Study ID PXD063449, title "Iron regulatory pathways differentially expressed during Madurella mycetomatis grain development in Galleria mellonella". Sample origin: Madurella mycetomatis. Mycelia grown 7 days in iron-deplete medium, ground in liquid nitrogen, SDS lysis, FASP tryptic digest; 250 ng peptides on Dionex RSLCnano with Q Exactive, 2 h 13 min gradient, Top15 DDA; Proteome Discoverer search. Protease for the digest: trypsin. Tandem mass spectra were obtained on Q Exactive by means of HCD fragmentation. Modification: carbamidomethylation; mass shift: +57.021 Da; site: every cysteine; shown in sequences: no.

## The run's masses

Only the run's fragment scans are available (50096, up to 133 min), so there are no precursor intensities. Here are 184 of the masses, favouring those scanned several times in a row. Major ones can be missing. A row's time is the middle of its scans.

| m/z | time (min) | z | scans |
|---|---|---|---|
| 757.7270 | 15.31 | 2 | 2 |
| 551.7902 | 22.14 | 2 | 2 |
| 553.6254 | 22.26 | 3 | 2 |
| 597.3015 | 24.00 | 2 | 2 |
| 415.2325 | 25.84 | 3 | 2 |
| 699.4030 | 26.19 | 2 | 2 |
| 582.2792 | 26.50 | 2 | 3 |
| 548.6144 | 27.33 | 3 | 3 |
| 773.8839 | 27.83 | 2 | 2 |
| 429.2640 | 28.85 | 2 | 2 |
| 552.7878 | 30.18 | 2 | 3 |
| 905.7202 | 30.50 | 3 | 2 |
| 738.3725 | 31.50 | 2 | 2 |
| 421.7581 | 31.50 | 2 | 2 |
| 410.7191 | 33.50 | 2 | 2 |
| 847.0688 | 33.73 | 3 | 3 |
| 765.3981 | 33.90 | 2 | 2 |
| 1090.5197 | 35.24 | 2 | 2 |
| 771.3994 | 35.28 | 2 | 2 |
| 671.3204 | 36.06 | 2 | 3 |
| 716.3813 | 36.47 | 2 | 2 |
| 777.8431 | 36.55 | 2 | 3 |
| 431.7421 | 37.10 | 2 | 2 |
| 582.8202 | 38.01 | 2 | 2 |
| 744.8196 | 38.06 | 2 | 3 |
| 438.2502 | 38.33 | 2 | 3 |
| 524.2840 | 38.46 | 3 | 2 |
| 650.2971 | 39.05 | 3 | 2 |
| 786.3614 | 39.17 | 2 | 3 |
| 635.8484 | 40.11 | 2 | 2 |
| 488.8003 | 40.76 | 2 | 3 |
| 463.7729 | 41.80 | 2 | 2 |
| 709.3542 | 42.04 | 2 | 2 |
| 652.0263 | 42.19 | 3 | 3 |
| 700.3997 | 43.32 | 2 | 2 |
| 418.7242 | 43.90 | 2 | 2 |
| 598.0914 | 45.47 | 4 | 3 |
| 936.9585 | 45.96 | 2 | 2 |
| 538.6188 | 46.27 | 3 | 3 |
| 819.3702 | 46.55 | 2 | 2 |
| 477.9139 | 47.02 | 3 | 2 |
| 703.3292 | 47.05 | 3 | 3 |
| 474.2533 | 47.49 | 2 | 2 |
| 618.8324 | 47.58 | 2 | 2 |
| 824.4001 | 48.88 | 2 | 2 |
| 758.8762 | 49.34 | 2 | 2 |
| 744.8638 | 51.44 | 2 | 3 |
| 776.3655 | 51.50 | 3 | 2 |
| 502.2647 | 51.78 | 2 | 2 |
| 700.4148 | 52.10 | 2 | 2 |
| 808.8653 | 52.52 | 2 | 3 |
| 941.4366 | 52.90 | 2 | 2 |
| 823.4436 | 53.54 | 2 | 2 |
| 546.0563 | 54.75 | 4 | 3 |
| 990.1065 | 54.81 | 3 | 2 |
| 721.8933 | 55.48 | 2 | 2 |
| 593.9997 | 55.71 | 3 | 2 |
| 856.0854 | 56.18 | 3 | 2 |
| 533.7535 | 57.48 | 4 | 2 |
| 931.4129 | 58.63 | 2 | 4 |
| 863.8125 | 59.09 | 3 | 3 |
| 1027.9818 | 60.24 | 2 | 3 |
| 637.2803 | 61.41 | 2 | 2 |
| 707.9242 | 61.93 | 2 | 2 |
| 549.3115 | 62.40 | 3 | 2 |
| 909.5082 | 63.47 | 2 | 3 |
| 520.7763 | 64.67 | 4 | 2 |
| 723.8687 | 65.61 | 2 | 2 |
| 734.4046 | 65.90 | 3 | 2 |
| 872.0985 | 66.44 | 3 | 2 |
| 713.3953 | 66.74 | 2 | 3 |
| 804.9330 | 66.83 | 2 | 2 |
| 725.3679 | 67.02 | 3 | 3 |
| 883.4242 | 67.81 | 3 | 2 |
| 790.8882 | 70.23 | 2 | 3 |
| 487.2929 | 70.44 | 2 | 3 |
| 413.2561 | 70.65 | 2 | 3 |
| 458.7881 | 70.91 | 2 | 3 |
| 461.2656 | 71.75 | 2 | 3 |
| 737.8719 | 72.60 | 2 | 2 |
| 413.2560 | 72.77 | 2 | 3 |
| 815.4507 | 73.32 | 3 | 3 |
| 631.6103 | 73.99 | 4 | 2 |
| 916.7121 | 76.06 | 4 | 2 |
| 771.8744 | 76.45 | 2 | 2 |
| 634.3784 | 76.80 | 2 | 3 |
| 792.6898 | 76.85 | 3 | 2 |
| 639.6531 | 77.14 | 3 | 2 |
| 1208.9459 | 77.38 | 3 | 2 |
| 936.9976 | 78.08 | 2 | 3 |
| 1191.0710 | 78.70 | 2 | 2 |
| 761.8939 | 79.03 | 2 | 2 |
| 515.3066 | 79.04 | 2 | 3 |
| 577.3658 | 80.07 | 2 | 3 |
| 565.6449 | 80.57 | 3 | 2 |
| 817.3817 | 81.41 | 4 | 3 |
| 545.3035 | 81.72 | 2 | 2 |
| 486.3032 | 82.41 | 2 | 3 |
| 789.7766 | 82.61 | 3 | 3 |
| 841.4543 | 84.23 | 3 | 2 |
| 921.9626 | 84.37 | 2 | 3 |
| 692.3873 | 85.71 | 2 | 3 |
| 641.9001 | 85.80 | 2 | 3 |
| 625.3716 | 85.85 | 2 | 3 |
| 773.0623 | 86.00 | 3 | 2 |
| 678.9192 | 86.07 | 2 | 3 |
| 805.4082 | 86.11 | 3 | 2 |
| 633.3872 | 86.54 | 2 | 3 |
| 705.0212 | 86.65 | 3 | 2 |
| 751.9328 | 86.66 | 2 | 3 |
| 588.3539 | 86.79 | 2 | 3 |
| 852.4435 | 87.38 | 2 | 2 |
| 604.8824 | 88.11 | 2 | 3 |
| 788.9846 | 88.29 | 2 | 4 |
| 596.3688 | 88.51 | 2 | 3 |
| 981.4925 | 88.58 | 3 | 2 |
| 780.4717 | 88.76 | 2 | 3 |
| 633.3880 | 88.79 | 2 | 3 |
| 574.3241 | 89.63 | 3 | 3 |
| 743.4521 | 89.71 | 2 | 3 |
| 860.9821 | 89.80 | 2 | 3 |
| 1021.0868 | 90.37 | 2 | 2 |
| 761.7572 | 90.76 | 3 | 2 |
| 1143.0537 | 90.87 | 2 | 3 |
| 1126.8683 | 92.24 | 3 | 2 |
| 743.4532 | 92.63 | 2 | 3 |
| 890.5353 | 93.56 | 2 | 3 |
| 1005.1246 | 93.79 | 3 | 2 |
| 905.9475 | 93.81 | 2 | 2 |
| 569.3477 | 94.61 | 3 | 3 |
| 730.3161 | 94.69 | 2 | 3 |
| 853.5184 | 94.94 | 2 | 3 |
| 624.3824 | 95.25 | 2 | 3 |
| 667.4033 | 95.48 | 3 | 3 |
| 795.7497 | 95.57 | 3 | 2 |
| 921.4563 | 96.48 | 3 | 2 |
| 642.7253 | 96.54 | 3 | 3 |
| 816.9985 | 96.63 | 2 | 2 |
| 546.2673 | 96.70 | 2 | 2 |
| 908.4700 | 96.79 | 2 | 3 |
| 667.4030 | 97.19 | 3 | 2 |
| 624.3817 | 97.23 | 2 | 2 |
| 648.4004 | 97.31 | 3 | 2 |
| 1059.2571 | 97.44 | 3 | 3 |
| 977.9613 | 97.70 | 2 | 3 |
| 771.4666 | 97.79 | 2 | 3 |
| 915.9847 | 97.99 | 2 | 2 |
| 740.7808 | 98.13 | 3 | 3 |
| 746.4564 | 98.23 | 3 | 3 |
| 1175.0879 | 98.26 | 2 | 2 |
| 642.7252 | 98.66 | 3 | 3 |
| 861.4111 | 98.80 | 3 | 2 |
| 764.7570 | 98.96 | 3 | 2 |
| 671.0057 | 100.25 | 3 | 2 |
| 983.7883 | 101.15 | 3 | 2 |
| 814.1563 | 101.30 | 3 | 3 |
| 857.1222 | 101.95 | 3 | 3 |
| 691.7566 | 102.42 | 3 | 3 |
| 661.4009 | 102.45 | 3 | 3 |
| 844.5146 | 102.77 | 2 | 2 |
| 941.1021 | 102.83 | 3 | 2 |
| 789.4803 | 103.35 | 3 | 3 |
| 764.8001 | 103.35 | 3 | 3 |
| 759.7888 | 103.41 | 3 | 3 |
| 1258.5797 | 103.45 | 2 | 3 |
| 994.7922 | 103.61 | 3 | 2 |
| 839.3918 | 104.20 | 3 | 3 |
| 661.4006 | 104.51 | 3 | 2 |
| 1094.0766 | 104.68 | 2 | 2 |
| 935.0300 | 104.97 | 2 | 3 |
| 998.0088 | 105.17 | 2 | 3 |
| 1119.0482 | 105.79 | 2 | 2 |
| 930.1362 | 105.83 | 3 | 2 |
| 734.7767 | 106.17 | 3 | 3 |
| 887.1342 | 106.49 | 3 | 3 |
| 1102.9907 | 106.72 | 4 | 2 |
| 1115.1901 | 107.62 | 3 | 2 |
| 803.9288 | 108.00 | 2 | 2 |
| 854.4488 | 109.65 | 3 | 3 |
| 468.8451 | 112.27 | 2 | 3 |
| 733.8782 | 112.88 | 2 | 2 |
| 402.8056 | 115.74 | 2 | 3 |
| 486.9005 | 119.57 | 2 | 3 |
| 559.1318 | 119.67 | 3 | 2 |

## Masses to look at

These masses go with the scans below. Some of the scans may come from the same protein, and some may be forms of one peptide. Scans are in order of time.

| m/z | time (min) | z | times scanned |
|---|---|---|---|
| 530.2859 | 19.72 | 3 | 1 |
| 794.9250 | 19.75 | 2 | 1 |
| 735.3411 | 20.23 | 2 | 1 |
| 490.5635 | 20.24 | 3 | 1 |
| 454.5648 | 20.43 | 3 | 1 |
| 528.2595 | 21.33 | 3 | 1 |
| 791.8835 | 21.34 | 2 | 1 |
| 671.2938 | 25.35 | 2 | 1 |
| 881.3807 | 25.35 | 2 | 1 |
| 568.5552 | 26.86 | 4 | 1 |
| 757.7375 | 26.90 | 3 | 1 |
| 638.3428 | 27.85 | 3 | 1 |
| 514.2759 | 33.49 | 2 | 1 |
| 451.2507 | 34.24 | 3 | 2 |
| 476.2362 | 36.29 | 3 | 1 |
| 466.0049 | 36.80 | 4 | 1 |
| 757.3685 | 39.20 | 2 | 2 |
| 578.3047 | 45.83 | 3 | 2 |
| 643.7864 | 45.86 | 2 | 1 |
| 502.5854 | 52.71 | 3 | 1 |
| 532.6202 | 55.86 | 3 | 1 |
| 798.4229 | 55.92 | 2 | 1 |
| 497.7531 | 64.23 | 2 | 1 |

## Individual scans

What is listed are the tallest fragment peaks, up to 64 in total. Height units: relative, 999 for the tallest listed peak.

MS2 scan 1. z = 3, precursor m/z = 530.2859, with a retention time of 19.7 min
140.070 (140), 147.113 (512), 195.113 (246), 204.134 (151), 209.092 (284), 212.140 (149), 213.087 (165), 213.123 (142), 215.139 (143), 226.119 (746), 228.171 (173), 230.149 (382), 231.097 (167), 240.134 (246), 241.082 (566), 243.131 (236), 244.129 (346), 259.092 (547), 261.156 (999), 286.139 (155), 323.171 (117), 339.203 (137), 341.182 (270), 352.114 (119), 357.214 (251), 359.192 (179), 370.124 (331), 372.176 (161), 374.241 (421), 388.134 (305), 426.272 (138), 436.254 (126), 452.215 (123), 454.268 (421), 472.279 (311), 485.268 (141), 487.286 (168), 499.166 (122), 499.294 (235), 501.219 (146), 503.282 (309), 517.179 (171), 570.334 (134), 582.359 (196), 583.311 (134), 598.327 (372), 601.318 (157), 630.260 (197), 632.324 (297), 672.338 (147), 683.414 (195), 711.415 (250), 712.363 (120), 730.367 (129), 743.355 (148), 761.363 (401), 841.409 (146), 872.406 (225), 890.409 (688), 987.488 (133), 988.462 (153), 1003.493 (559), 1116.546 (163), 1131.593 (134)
Putative peptide: VKETKIEEEELNK, 99%
Fragment annotation: 147.113 y1, 228.171 b2, 244.129 y2-NH3, 261.156 y2, 339.203 b3-H2O, 341.182 KET-H2O internal, 357.214 b3, 359.192 KET internal, 370.124 EEE-H2O internal, 372.176 IEE internal, 374.241 y3, 388.134 EEE internal, 472.279 ETKI internal, 485.268 y4-H2O, 487.286 KETK internal, 501.219 IEEE internal, 503.282 y4, 517.179 EEEE internal, 632.324 y5, 672.338 y11-H2O++, 743.355 y6-H2O, 761.363 y6, 872.406 y7-H2O, 890.409 y7, 1003.493 y8, 1131.593 y9

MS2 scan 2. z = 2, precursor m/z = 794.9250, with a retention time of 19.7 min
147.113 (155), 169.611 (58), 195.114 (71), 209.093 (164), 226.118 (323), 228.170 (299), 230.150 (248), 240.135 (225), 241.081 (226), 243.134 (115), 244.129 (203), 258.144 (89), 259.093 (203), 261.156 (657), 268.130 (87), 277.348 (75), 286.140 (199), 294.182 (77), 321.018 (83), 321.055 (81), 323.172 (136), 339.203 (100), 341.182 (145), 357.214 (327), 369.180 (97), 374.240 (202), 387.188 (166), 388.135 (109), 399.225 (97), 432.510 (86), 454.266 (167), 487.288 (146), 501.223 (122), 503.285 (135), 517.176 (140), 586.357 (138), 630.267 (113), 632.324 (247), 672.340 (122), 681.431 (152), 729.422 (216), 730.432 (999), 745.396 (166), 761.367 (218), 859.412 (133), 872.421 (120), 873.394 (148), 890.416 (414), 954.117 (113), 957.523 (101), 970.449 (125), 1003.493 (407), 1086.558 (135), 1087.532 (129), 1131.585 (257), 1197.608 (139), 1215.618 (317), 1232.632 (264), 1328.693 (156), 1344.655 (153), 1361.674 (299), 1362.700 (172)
Same neutral mass as scan 1, at another charge and at about the same time. Recurring here: scan 1's y2, y3, y4, y5, y6, y7, y8 and y9.
Putative peptide: VKETKIEEEELNK, 99%
Fragment annotation: 147.113 y1, 228.170 b2, 230.150 TK internal, 240.135 KE-H2O internal, 241.081 EE-H2O internal, 243.134 IE internal, 244.129 y2-NH3, 258.144 KE internal, 259.093 EE internal, 261.156 y2, 339.203 b3-H2O, 357.214 b3, 374.240 y3, 388.135 EEE internal, 487.288 KETK internal, 503.285 y4, 517.176 EEEE internal, 586.357 b5, 632.324 y5, 672.340 y11-H2O++, 681.431 b6-H2O, 745.396 y12++, 761.367 y6, 873.394 y7-NH3, 890.416 y7, 957.523 b8, 1003.493 y8, 1086.558 b9, 1131.585 y9, 1197.608 b10-H2O, 1215.618 b10, 1232.632 y10, 1328.693 b11, 1344.655 y11-NH3, 1361.674 y11

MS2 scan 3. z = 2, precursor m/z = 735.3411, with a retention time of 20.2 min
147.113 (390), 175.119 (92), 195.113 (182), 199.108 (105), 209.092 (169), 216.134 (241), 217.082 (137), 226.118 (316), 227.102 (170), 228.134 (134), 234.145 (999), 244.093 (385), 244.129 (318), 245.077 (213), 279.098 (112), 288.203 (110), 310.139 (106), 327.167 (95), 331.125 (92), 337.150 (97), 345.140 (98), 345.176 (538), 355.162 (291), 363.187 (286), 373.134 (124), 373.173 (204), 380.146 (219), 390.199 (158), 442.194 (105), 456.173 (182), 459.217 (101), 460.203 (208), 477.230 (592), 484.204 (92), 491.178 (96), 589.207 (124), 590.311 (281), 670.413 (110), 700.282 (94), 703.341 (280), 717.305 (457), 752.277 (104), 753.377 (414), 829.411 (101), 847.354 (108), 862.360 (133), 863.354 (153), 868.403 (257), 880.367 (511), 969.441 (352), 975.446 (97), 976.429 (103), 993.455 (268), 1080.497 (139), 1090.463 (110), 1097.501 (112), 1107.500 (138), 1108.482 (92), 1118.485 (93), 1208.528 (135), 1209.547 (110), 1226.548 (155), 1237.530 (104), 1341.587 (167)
Putative peptide: KDEQTDYLNESK, 99%
Fragment annotation: 147.113 y1, 216.134 a2, 217.082 TD internal, 226.118 b2-H2O, 227.102 b2-NH3, 228.134 LN internal, 234.145 y2, 244.093 NE internal, 244.129 b2, 245.077 DE internal, 279.098 DY internal, 331.125 NES internal, 345.140 QTD internal, 345.176 a3, 355.162 b3-H2O, 363.187 y3, 373.134 DEQ internal, 373.173 b3, 380.146 TDY internal, 459.217 y4-H2O, 460.203 y4-NH3, 477.230 y4, 484.204 b4-NH3, 590.311 y5, 700.282 b6-NH3, 717.305 b6, 753.377 y6, 862.360 b7-H2O, 863.354 b7-NH3, 868.403 y7, 880.367 b7, 969.441 y8, 975.446 b8-H2O, 976.429 b8-NH3, 993.455 b8, 1080.497 y9-NH3, 1090.463 b9-NH3, 1097.501 y9, 1107.500 b9, 1208.528 y10-H2O, 1209.547 y10-NH3, 1226.548 y10, 1341.587 y11

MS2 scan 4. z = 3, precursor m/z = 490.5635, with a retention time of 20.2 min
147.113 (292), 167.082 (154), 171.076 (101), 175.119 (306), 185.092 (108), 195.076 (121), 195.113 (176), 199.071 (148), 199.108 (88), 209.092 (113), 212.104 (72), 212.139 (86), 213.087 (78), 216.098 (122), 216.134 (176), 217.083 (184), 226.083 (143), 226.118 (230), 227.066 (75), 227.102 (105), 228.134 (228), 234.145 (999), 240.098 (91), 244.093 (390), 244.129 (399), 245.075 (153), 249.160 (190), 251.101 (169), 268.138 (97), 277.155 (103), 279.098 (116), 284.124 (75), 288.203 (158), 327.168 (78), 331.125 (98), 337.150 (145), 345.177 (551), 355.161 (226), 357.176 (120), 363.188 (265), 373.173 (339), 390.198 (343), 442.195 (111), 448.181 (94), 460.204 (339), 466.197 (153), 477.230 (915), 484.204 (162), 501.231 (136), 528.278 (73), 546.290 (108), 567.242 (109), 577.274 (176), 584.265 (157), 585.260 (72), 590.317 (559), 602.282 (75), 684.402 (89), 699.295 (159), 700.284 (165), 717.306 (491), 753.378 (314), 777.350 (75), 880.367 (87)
The same neutral mass as scan 3, at another charge and at about the same time. Shared peaks include scan 3's b6, b7, y1, y2, y3, y4, y5 and y6.
Putative peptide: KDEQTDYLNESK, 99%
Fragment annotation: 147.113 y1, 199.071 TD-H2O internal, 216.098 NE-CO internal, 216.134 a2, 217.083 TD internal, 226.083 NE-H2O internal, 226.118 b2-H2O, 227.066 DE-H2O internal, 227.102 b2-NH3, 228.134 LN internal, 234.145 y2, 244.093 NE internal, 244.129 b2, 245.075 DE internal, 249.160 YL-CO internal, 251.101 DY-CO internal, 277.155 YL internal, 279.098 DY internal, 331.125 NES internal, 345.177 a3, 355.161 b3-H2O, 357.176 LNE internal, 363.188 y3, 373.173 b3, 460.204 y4-NH3, 477.230 y4, 484.204 b4-NH3, 501.231 b4, 584.265 b5-H2O, 590.317 y5, 602.282 b5, 699.295 b6-H2O, 700.284 b6-NH3, 717.306 b6, 753.378 y6, 880.367 b7

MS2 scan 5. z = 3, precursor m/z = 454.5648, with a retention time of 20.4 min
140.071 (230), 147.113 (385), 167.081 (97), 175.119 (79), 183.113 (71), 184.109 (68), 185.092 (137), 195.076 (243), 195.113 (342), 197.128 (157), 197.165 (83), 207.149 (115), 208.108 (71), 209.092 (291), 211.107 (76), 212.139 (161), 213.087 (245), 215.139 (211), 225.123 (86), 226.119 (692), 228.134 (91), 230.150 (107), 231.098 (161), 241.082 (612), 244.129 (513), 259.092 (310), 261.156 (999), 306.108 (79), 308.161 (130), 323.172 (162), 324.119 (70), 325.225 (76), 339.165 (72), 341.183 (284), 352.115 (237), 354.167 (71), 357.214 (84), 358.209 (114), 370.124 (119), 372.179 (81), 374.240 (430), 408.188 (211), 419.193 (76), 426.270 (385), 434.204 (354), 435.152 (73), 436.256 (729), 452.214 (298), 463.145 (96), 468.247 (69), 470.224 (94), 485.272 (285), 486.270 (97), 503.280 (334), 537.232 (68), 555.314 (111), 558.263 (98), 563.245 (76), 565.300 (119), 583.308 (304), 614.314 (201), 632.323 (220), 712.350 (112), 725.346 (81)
Compared with scan 2, this peptide measures about 227.16 Da lighter. The peaks in common include scan 2's y1, y2, y3, y4 and y5.
Putative peptide: ETKIEEEELNK, 99%
Fragment annotation: 147.113 y1, 213.087 b2-H2O, 231.098 b2, 244.129 y2-NH3, 261.156 y2, 341.183 b3-H2O, 357.214 y3-NH3, 372.179 y6-H2O++, 374.240 y3, 485.272 y4-H2O, 503.280 y4, 583.308 b5-H2O, 614.314 y5-H2O, 632.323 y5, 712.350 b6-H2O

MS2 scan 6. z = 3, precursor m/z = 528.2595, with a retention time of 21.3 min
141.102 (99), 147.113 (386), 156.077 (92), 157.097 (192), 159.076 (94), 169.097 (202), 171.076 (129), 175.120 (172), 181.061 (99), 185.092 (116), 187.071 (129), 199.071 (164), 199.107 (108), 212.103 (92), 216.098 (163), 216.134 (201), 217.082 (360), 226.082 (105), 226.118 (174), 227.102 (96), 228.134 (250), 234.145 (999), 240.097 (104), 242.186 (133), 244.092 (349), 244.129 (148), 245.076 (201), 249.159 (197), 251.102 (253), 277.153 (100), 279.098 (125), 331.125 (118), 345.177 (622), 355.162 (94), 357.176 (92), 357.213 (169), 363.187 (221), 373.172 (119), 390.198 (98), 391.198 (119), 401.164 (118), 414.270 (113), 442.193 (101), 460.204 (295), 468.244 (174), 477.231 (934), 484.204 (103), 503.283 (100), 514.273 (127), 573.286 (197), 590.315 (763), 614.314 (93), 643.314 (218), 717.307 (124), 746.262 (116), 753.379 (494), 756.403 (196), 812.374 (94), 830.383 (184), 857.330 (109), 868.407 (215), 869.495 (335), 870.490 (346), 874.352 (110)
Compared with scan 4, this peptide measures about 113.09 Da heavier. Shared peaks include scan 4's y1, y2, y3, y4, y5 and y6. Moved by the same mass: scan 4's b2 to 357.213 (b3 here), b4 to 614.314 (b5 here), b6 to 830.383 (b7 here).
Putative peptide: LKDEQTDYLNESK, 99%
Fragment annotation: 147.113 y1, 199.071 TD-H2O internal, 216.098 NE-CO internal, 216.134 y2-H2O, 217.082 TD internal, 226.082 NE-H2O internal, 228.134 LN internal, 234.145 y2, 242.186 b2, 244.092 NE internal, 244.129 KD internal, 245.076 DE internal, 249.159 YL-CO internal, 251.102 DY-CO internal, 277.153 YL internal, 279.098 DY internal, 331.125 NES internal, 345.177 y3-H2O, 355.162 KDE-H2O internal, 357.176 LNE internal, 357.213 b3, 363.187 y3, 373.172 KDE internal, 391.198 YLN internal, 460.204 y4-NH3, 468.244 b4-H2O, 477.231 y4, 573.286 y5-NH3, 590.315 y5, 614.314 b5, 753.379 y6, 812.374 b7-H2O, 830.383 b7, 868.407 y7

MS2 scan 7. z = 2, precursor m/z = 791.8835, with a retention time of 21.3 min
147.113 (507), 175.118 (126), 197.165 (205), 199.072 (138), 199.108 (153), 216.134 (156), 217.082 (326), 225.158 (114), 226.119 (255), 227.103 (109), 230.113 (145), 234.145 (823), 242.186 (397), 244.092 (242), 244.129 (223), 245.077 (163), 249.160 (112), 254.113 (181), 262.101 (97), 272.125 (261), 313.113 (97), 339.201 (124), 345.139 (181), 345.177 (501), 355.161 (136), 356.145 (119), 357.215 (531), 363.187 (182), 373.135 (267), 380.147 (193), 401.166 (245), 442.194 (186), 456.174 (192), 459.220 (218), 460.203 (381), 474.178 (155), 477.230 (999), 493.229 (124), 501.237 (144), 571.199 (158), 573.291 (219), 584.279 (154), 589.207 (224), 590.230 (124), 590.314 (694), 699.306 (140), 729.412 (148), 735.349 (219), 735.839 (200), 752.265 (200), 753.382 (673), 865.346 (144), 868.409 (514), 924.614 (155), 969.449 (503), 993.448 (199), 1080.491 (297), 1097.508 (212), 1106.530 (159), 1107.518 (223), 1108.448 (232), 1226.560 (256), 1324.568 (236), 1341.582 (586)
Putative peptide: DEQTDYLNESKIK, 70% / something unlisted, 30%
Fragment annotation: 147.113 y1, 217.082 a2, 242.186 y2-H2O, 245.077 b2, 345.139 a3, 373.135 b3, 456.174 b4-H2O, 474.178 b4, 571.199 b5-H2O, 589.207 b5, 752.265 b6, 865.346 b7, 1108.448 b9

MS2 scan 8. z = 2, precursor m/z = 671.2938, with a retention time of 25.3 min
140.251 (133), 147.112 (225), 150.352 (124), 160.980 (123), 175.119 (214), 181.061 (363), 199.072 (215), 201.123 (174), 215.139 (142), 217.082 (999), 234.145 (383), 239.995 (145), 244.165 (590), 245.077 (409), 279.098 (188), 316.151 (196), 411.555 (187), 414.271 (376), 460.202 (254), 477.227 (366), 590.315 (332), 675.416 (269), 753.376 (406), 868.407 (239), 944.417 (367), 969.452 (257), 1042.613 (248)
Against scan 3, this peptide measures about 128.09 Da lighter. Shared peaks include that scan's y1, y2, y4, y5, y6, y7 and y8. Moved by the same mass: scan 3's b3 to 245.077 (b2 here).
Putative peptide: DEQTDYLNESK, 99%
Fragment annotation: 147.112 y1, 217.082 a2, 234.145 y2, 245.077 b2, 279.098 DY internal, 460.202 y4-NH3, 477.227 y4, 590.315 y5, 753.376 y6, 868.407 y7, 969.452 y8

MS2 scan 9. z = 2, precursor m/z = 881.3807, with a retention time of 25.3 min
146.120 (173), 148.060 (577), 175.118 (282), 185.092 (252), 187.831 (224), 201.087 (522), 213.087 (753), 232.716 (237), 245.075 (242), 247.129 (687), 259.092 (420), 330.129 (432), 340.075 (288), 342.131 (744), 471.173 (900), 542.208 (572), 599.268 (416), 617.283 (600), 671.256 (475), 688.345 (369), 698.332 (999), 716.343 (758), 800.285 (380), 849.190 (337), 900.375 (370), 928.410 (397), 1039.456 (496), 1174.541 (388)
Putative peptide: ETEKEVPDEEAEEVE, 90%
Fragment annotation: 148.060 y1, 201.087 EA internal, 213.087 b2-H2O, 245.075 DE internal, 247.129 y2, 259.092 EE internal, 330.129 EEA internal, 342.131 b3-H2O, 471.173 PDEE internal, 542.208 PDEEA internal, 599.268 b5-H2O, 617.283 b5, 671.256 PDEEAE internal, 698.332 b6-H2O, 716.343 b6, 928.410 b8, 1039.456 b9-H2O

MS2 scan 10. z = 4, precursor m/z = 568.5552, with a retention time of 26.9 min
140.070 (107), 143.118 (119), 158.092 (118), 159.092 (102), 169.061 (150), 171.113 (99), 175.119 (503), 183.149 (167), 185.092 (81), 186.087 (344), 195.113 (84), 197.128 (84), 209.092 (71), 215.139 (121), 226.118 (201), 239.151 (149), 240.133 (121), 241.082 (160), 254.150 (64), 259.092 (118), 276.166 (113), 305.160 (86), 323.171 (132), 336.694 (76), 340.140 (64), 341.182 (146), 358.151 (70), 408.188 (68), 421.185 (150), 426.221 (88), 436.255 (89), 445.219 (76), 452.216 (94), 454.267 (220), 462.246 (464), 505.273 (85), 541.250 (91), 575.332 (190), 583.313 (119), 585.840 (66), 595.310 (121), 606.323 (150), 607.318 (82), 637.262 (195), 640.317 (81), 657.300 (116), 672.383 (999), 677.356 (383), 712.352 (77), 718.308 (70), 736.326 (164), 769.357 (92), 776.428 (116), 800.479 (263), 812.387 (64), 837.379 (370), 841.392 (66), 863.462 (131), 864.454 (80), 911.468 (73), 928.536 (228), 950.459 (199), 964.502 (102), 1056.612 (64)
Putative peptide: ETKIEEEELNKQKPIWTR, 99%
Fragment annotation: 158.092 y1-NH3, 159.092 imm. W, 175.119 y1, 276.166 y2, 336.694 y5++, 341.182 b3-H2O, 445.219 y3-NH3, 454.267 b4-H2O, 462.246 y3, 575.332 y4, 583.313 b5-H2O, 585.840 y9++, 672.383 y5, 712.352 b6-H2O, 800.479 y6, 841.392 b7-H2O, 928.536 y7
Likely interfering peptide: HGYIGEFEEVDNHR, 3+, precursor 567.93. Ions: 358.151 b3, 426.221 y3, 541.250 y4, 640.317 y5, 657.300 b6, 769.357 y6

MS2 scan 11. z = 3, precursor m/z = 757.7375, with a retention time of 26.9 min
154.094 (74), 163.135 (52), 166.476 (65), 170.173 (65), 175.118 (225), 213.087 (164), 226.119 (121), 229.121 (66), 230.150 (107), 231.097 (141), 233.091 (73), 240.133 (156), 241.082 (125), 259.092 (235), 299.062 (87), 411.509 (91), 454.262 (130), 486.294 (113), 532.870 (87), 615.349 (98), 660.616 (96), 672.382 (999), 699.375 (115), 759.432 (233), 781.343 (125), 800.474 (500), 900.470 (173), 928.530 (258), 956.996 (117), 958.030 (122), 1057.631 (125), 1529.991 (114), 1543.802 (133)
Same neutral mass as scan 10, at another charge and at about the same time. Recurring here: that scan's y1, y5, y6 and y7.
Putative peptide: ETKIEEEELNKQKPIWTR, 90%
Fragment annotation: 175.118 y1, 213.087 b2-H2O, 230.150 TK internal, 231.097 b2, 241.082 EE-H2O internal, 259.092 EE internal, 454.262 b4-H2O, 672.382 y5, 800.474 y6, 900.470 y14++, 928.530 y7, 956.996 y15++

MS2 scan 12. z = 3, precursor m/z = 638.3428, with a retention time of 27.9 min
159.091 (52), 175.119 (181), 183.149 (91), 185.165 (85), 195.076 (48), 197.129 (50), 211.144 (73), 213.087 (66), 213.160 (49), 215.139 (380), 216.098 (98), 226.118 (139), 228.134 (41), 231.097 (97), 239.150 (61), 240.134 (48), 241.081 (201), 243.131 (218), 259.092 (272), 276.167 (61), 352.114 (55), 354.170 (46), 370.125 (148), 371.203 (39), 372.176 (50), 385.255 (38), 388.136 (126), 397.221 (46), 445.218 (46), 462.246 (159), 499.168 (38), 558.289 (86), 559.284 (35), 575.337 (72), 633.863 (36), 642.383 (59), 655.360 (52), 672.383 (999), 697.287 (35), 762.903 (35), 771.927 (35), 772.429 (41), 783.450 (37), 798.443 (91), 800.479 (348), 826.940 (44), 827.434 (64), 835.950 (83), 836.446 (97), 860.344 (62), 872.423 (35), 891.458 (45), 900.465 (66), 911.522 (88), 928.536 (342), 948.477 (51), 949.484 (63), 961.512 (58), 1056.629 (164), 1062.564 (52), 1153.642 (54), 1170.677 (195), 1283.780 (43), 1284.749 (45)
Compared with scan 11, the neutral mass is about 358.18 Da lighter. Recurring here: that scan's y1, y5, y6, y7 and y14++.
Putative peptide: IEEEELNKQKPIWTR, 99%
Fragment annotation: 159.091 imm. W, 175.119 y1, 183.149 PI-CO internal, 211.144 PI internal, 215.139 a2, 228.134 LN internal, 231.097 EE-CO internal, 241.081 EE-H2O internal, 243.131 b2, 259.092 EE internal, 276.167 y2, 354.170 b3-H2O, 370.125 EEE-H2O internal, 371.203 NKQ internal, 372.176 b3, 385.255 KQK internal, 388.136 EEE internal, 397.221 PIW internal, 445.218 y3-NH3, 462.246 y3, 575.337 y4, 633.863 y10-NH3++, 642.383 y10++, 655.360 y5-NH3, 672.383 y5, 783.450 y6-NH3, 800.479 y6, 826.940 y13-H2O++, 827.434 y13-NH3++, 835.950 y13++, 836.446 y13++ iso1, 891.458 y14-H2O++, 900.465 y14++, 928.536 y7, 1056.629 y8, 1153.642 y9-NH3, 1170.677 y9

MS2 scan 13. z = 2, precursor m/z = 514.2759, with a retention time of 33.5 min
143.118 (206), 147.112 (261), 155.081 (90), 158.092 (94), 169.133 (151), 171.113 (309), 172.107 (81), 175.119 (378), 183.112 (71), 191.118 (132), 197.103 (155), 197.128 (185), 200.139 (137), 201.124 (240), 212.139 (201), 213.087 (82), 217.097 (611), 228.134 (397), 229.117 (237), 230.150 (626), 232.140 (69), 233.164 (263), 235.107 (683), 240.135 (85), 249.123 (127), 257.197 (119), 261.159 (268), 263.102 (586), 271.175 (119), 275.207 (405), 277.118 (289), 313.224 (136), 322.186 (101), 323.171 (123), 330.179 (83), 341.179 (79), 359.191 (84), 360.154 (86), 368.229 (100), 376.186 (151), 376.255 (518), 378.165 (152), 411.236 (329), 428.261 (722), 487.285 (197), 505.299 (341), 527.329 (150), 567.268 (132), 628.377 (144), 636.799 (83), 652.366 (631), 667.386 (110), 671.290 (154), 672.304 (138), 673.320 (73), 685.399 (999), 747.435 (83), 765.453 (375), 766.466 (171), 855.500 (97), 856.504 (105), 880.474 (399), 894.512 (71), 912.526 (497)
Putative peptide: FDLFETKK, 99%
Fragment annotation: 147.112 y1, 235.107 a2, 257.197 y2-H2O, 263.102 b2, 275.207 y2, 341.179 ETK-H2O internal, 359.191 ETK internal, 360.154 FET-H2O internal, 376.186 b3, 376.255 y3, 378.165 FET internal, 487.285 y4-H2O, 505.299 y4, 652.366 y5, 747.435 y6-H2O, 765.453 y6, 880.474 y7

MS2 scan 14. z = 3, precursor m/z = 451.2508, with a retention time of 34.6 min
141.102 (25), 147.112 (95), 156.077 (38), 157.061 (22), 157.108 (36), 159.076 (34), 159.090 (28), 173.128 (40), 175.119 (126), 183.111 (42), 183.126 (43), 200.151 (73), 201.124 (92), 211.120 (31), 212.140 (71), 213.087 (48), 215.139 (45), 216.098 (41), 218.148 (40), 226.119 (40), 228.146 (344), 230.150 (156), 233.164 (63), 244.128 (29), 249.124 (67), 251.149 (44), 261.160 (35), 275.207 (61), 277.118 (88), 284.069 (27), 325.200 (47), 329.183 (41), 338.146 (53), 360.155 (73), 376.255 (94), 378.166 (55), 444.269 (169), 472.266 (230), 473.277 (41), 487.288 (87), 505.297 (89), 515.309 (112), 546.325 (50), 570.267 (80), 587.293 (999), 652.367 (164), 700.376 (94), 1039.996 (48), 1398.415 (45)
Against scan 13, this peptide measures about 324.19 Da heavier. The peaks in common include that scan's y1, y2, y3, y4 and y5. Moved by the same mass: that scan's b2 to 587.293 (b5 here), b3 to 700.376 (b6 here).
Putative peptide: RAPFDLFETKK, 99%
Fragment annotation: 147.112 y1, 200.151 a2, 211.120 b2-NH3, 212.140 TK-H2O internal, 228.146 b2, 230.150 TK internal, 233.164 LF-CO internal, 249.124 FE-CO internal, 261.160 LF internal, 275.207 y2, 277.118 FE internal, 325.200 b3, 360.155 PFD internal, 376.255 y3, 378.166 FET internal, 444.269 a4, 472.266 b4, 487.288 y4-H2O, 505.297 y4, 570.267 b5-NH3, 587.293 b5, 652.367 y5, 700.376 b6

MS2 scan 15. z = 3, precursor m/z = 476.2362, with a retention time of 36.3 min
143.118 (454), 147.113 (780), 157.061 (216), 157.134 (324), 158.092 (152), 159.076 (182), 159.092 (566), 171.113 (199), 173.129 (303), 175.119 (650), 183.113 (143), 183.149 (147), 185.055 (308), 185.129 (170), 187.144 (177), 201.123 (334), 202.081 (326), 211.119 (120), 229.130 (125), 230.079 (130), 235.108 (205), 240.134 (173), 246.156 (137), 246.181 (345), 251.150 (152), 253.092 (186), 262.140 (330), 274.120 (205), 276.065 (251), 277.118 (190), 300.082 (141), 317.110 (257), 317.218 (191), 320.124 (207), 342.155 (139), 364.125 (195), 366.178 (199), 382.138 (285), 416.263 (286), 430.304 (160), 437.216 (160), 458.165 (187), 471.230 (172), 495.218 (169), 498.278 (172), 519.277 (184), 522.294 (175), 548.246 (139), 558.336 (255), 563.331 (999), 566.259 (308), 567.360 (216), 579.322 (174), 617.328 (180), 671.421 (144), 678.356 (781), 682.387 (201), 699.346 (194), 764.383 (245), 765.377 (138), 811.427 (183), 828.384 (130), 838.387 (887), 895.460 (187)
Putative peptide: LSNDWEDHLAVK, 99%
Fragment annotation: 147.113 y1, 159.092 imm. W, 173.129 a2, 183.113 b2-H2O, 201.123 b2, 246.181 y2, 317.110 SND internal, 317.218 y3, 364.125 EDH-H2O internal, 366.178 DHL internal, 382.138 EDH internal, 430.304 y4, 437.216 DHLA internal, 495.218 EDHL internal, 567.360 y5, 682.387 y6, 811.427 y7

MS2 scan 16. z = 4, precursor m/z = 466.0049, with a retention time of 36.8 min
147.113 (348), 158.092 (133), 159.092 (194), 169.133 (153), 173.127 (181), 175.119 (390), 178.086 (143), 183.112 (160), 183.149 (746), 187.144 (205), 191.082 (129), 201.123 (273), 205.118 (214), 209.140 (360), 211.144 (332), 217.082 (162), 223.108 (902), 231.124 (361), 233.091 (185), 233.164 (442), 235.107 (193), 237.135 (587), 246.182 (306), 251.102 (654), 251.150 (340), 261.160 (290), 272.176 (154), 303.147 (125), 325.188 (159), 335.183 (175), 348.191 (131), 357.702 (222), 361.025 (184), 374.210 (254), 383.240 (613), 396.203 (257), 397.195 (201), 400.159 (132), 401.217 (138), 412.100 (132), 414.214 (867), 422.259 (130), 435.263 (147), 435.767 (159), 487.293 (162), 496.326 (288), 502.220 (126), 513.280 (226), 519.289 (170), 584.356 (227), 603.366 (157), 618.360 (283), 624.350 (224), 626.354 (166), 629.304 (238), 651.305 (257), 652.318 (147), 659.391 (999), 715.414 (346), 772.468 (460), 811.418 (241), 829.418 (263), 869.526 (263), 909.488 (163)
Putative peptide: KHSEFISYPIYLHVK, 99%
Fragment annotation: 147.113 y1, 246.182 y2, 335.183 b3-H2O, 348.191 FIS internal, 374.210 YPI internal, 383.240 y3, 414.214 YLH internal, 435.263 y7++, 435.767 y7++ iso1, 487.293 PIYL internal, 496.326 y4, 513.280 YLHV internal, 624.350 PIYLH internal, 629.304 b5, 659.391 y5, 772.468 y6, 811.418 b7-H2O, 829.418 b7, 869.526 y7

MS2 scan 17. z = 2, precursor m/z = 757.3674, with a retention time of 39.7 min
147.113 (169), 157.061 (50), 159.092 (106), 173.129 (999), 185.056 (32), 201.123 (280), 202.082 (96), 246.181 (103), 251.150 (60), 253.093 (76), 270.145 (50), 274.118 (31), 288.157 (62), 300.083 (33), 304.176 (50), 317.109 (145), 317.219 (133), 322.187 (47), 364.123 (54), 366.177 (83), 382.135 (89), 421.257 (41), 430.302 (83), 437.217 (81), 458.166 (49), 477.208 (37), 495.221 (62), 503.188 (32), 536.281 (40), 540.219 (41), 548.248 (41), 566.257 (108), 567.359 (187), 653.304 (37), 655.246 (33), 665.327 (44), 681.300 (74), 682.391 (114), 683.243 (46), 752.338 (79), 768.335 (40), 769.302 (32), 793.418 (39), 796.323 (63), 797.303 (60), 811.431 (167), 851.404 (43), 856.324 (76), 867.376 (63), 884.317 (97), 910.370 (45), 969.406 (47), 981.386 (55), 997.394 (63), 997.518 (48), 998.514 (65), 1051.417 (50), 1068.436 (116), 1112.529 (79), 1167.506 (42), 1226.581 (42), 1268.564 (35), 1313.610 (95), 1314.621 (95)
Compared with scan 15, the neutral mass is about 87.03 Da heavier. Recurring here: that scan's y1, y2, y3, y4, y5, y6 and y7. Moved by the same mass: that scan's b2 to 288.157 (b3 here).
Putative peptide: SLSNDWEDHLAVK, 99%
Fragment annotation: 147.113 y1, 159.092 imm. W, 173.129 a2, 201.123 b2, 202.082 SN internal, 246.181 y2, 251.150 HL internal, 253.093 DH internal, 270.145 b3-H2O, 288.157 b3, 317.109 SND internal, 317.219 y3, 322.187 HLA internal, 364.123 EDH-H2O internal, 366.177 DHL internal, 382.135 EDH internal, 421.257 HLAV internal, 430.302 y4, 437.217 DHLA internal, 495.221 EDHL internal, 503.188 SNDW internal, 567.359 y5, 682.391 y6, 793.418 y7-H2O, 811.431 y7, 997.518 y8, 1112.529 y9, 1226.581 y10, 1268.564 b11, 1313.610 y11, 1314.621 y11 iso1

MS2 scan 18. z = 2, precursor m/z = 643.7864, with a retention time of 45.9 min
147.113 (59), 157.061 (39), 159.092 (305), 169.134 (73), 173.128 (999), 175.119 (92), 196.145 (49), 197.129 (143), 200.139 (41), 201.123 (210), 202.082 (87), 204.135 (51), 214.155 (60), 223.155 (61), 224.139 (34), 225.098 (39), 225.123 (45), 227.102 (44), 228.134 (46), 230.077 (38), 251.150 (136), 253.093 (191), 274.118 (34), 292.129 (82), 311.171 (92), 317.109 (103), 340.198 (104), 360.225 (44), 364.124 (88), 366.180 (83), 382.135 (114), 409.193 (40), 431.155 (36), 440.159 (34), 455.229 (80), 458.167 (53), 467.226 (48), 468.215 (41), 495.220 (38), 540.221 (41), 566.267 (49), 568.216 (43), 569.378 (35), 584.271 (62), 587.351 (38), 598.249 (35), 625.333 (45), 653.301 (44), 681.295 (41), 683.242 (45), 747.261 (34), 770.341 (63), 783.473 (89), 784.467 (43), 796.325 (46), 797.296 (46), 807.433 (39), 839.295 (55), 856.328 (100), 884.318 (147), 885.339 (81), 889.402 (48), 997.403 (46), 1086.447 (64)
Compared with scan 17, the neutral mass is about 227.16 Da lighter. The peaks in common include that scan's b2. Shifted by that mass: that scan's y5 to 340.198 (y3 here), y6 to 455.229 (y4 here), y7 to 584.271 (y5 here), y8 to 770.341 (y6 here), y11 to 1086.447 (y9 here).
Putative peptide: SLSNDWEDHLA, 80% / something unlisted, 20%
Fragment annotation: 159.092 imm. W, 173.128 a2, 201.123 b2, 317.109 SND internal, 340.198 y3, 364.124 EDH-H2O internal, 366.180 DHL internal, 382.135 EDH internal, 431.155 DWE internal, 455.229 y4, 495.220 EDHL internal, 566.267 y5-H2O, 568.216 WEDH internal, 584.271 y5, 770.341 y6, 1086.447 y9

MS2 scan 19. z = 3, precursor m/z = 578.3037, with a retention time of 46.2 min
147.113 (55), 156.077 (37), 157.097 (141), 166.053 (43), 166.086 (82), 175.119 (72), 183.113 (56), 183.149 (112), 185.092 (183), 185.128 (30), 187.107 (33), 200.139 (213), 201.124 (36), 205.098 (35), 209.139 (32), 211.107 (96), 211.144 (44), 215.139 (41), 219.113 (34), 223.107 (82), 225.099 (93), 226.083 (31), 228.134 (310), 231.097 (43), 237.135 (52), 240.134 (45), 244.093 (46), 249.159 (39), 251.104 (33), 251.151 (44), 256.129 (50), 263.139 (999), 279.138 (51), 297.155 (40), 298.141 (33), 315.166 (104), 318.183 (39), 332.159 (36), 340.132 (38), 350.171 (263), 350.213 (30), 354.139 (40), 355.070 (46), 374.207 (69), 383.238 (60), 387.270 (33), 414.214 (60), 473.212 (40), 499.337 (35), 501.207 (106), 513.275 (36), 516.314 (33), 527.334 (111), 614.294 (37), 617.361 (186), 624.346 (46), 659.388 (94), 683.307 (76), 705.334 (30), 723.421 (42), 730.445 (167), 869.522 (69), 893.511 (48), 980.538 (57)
Relative to scan 16, this peptide measures about 128.10 Da lighter. Recurring here: scan 16's y1, y3, y5 and y7. Shifted by that mass: that scan's b5 to 501.207 (b4 here).
Putative peptide: HSEFISYPIYLHVK, 90%
Fragment annotation: 147.113 y1, 225.099 b2, 251.104 b4++, 354.139 b3, 383.238 y3, 473.212 a4, 501.207 b4, 614.294 b5, 659.388 y5, 683.307 b6-H2O, 869.522 y7

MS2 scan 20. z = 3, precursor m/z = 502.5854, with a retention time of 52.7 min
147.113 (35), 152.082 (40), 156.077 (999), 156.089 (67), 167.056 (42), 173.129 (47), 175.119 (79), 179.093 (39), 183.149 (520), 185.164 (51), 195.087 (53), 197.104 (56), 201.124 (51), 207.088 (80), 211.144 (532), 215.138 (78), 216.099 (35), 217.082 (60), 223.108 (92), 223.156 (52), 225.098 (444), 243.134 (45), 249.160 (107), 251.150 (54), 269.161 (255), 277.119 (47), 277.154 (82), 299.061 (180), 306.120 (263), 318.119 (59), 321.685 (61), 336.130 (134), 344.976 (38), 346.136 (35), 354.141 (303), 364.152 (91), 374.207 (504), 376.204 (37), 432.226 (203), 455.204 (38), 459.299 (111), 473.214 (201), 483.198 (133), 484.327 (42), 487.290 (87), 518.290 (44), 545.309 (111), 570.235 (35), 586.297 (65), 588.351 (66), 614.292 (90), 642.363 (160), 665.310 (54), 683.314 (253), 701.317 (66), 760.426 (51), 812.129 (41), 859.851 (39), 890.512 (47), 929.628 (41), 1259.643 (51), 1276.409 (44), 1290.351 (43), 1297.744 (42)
Relative to scan 19, the neutral mass is about 227.15 Da lighter. Recurring here: scan 19's b2, b3 and b5. Shifted by that mass: scan 19's y5 to 432.226 (y3 here), y7 to 642.363 (y5 here).
Putative peptide: HSEFISYPIYLH, 99%
Fragment annotation: 156.077 y1, 173.129 IS-CO internal, 183.149 PI-CO internal, 197.104 a2, 201.124 IS internal, 207.088 b2-H2O, 211.144 PI internal, 217.082 SE internal, 225.098 b2, 249.160 IY-CO internal, 251.150 y2-H2O, 269.161 y2, 277.119 EF internal, 277.154 IY internal, 321.685 y5++, 336.130 b3-H2O, 354.141 b3, 364.152 SEF internal, 374.207 YPI internal, 432.226 y3, 483.198 b4-H2O, 487.290 PIYL internal, 545.309 y4, 586.297 a5, 614.292 b5, 642.363 y5, 683.314 b6-H2O, 701.317 b6

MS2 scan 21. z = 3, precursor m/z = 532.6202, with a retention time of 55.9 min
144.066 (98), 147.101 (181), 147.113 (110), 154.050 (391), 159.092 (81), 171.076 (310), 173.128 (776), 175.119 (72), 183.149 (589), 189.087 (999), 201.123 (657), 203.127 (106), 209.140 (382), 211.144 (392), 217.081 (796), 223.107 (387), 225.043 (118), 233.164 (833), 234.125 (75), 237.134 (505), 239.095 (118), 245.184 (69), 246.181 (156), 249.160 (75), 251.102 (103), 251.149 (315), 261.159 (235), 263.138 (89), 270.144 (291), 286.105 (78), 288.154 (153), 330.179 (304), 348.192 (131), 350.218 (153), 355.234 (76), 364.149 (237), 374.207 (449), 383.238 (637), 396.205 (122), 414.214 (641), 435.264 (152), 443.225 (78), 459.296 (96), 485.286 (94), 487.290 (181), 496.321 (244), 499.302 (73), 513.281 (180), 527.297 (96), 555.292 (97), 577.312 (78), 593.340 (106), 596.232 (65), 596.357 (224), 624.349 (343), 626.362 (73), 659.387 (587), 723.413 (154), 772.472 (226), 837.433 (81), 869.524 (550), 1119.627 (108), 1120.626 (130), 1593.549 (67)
Relative to scan 19, the neutral mass is about 137.05 Da lighter. The peaks in common include scan 19's y1, y3, y5 and y7. Moved by the same mass: that scan's b4 to 364.149 (b3 here).
Putative peptide: SEFISYPIYLHVK, 99%
Fragment annotation: 147.113 y1, 189.087 a2, 217.081 b2, 246.181 y2, 330.179 FIS-H2O internal, 348.192 FIS internal, 350.218 LHV internal, 364.149 b3, 374.207 YPI internal, 383.238 y3, 414.214 YLH internal, 435.264 y7++, 487.290 PIYL internal, 496.321 y4, 513.281 YLHV internal, 527.297 IYLH internal, 624.349 PIYLH internal, 659.387 y5, 723.413 PIYLHV internal, 772.472 y6, 869.524 y7, 1119.627 y9, 1120.626 y9 iso1

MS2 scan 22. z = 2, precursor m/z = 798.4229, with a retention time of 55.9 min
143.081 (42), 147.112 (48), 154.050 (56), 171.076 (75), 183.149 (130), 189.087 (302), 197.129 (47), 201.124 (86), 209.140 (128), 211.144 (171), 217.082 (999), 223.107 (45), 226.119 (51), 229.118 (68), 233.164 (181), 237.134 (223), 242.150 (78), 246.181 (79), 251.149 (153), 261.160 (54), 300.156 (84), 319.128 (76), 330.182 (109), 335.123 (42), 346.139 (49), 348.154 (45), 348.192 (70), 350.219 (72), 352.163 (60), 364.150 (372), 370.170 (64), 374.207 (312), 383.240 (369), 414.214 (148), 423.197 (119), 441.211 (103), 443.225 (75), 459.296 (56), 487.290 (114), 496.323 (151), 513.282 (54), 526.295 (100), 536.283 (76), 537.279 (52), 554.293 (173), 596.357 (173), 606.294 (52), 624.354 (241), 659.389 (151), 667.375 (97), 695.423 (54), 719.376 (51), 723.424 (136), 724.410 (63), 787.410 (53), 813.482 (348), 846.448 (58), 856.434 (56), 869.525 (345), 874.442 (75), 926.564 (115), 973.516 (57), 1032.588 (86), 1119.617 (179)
The same neutral mass as scan 21, in a different charge state and at about the same time. Shared peaks include scan 21's b3, y1, y2, y3, y4, y5, y7 and y9.
Putative peptide: SEFISYPIYLHVK, 99%
Fragment annotation: 147.112 y1, 189.087 a2, 217.082 b2, 246.181 y2, 330.182 FIS-H2O internal, 346.139 b3-H2O, 348.154 SYP internal, 348.192 FIS internal, 350.219 LHV internal, 364.150 b3, 374.207 YPI internal, 383.240 y3, 414.214 YLH internal, 487.290 PIYL internal, 496.323 y4, 513.282 YLHV internal, 624.354 PIYLH internal, 659.389 y5, 869.525 y7, 1032.588 y8, 1119.617 y9

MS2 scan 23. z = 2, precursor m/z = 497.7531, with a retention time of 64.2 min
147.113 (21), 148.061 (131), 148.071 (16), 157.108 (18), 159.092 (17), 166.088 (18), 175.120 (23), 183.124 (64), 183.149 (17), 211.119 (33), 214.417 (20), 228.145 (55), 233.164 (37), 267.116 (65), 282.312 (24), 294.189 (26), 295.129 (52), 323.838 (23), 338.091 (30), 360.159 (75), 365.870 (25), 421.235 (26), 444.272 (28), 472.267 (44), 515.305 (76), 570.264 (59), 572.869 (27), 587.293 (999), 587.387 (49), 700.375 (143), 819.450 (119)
Compared with scan 14, this peptide measures about 357.24 Da lighter. The peaks in common include scan 14's b2, b4, b5 and b6. Moved by the same mass: that scan's y4 to 148.061 (y1 here), y5 to 295.129 (y2 here).
Putative peptide: RAPFDLFE, 99%
Fragment annotation: 148.061 y1, 211.119 b2-NH3, 228.145 b2, 295.129 y2, 444.272 a4, 472.267 b4, 570.264 b5-NH3, 587.293 b5, 700.375 b6

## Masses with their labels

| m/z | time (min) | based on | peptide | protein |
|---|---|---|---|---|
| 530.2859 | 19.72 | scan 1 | VKETKIEEEELNK | Heat shock protein 90 (A0A175VT02) |
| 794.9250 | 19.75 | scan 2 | VKETKIEEEELNK | Heat shock protein 90 (A0A175VT02) |
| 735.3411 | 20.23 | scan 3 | KDEQTDYLNESK | Heat shock protein 90 (A0A175VT02) |
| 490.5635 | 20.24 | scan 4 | KDEQTDYLNESK | Heat shock protein 90 (A0A175VT02) |
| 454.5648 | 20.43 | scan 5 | ETKIEEEELNK | Heat shock protein 90 (A0A175VT02) |
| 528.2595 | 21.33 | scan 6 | LKDEQTDYLNESK | Heat shock protein 90 (A0A175VT02) |
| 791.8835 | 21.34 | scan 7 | DEQTDYLNESKIK (uncertain) | Heat shock protein 90 (A0A175VT02), if the peptide is right |
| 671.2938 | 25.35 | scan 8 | DEQTDYLNESK | Heat shock protein 90 (A0A175VT02) |
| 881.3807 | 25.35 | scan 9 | ETEKEVPDEEAEEVE | Heat shock protein 90 (A0A175VT02) |
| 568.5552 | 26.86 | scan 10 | ETKIEEEELNKQKPIWTR | Heat shock protein 90 (A0A175VT02) |
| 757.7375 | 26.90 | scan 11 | ETKIEEEELNKQKPIWTR | Heat shock protein 90 (A0A175VT02) |
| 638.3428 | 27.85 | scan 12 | IEEEELNKQKPIWTR | Heat shock protein 90 (A0A175VT02) |
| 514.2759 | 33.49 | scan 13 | FDLFETKK | Heat shock protein 90 (A0A175VT02) |
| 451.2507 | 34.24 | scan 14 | RAPFDLFETKK | Heat shock protein 90 (A0A175VT02) |
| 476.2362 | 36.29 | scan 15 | LSNDWEDHLAVK | Heat shock protein 90 (A0A175VT02) |
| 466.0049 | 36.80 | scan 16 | KHSEFISYPIYLHVK | Heat shock protein 90 (A0A175VT02) |
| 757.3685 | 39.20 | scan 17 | SLSNDWEDHLAVK | Heat shock protein 90 (A0A175VT02) |
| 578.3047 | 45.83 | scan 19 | HSEFISYPIYLHVK | Heat shock protein 90 (A0A175VT02) |
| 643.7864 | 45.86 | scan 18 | SLSNDWEDHLA (uncertain) | Heat shock protein 90 (A0A175VT02), if the peptide is right |
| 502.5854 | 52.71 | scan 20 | HSEFISYPIYLH | Heat shock protein 90 (A0A175VT02) |
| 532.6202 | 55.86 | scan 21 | SEFISYPIYLHVK | Heat shock protein 90 (A0A175VT02) |
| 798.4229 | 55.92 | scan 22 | SEFISYPIYLHVK | Heat shock protein 90 (A0A175VT02) |
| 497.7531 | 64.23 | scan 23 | RAPFDLFE | Heat shock protein 90 (A0A175VT02) |

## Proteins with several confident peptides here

- Scans 1, 2, 3, 4, 5, 6, 8, 9, 10, 11, 12, 13, 14, 15, 16, 17, 19, 20, 21, 22 and 23: 17 peptides of Heat shock protein 90 (MMYC01_207924, A0A175VT02). These scans cover residues 176-188, 195-209, 211-225, 254-273, 289-301 and 320-330 of its 703 residues. Scans 7 and 18 may belong here too.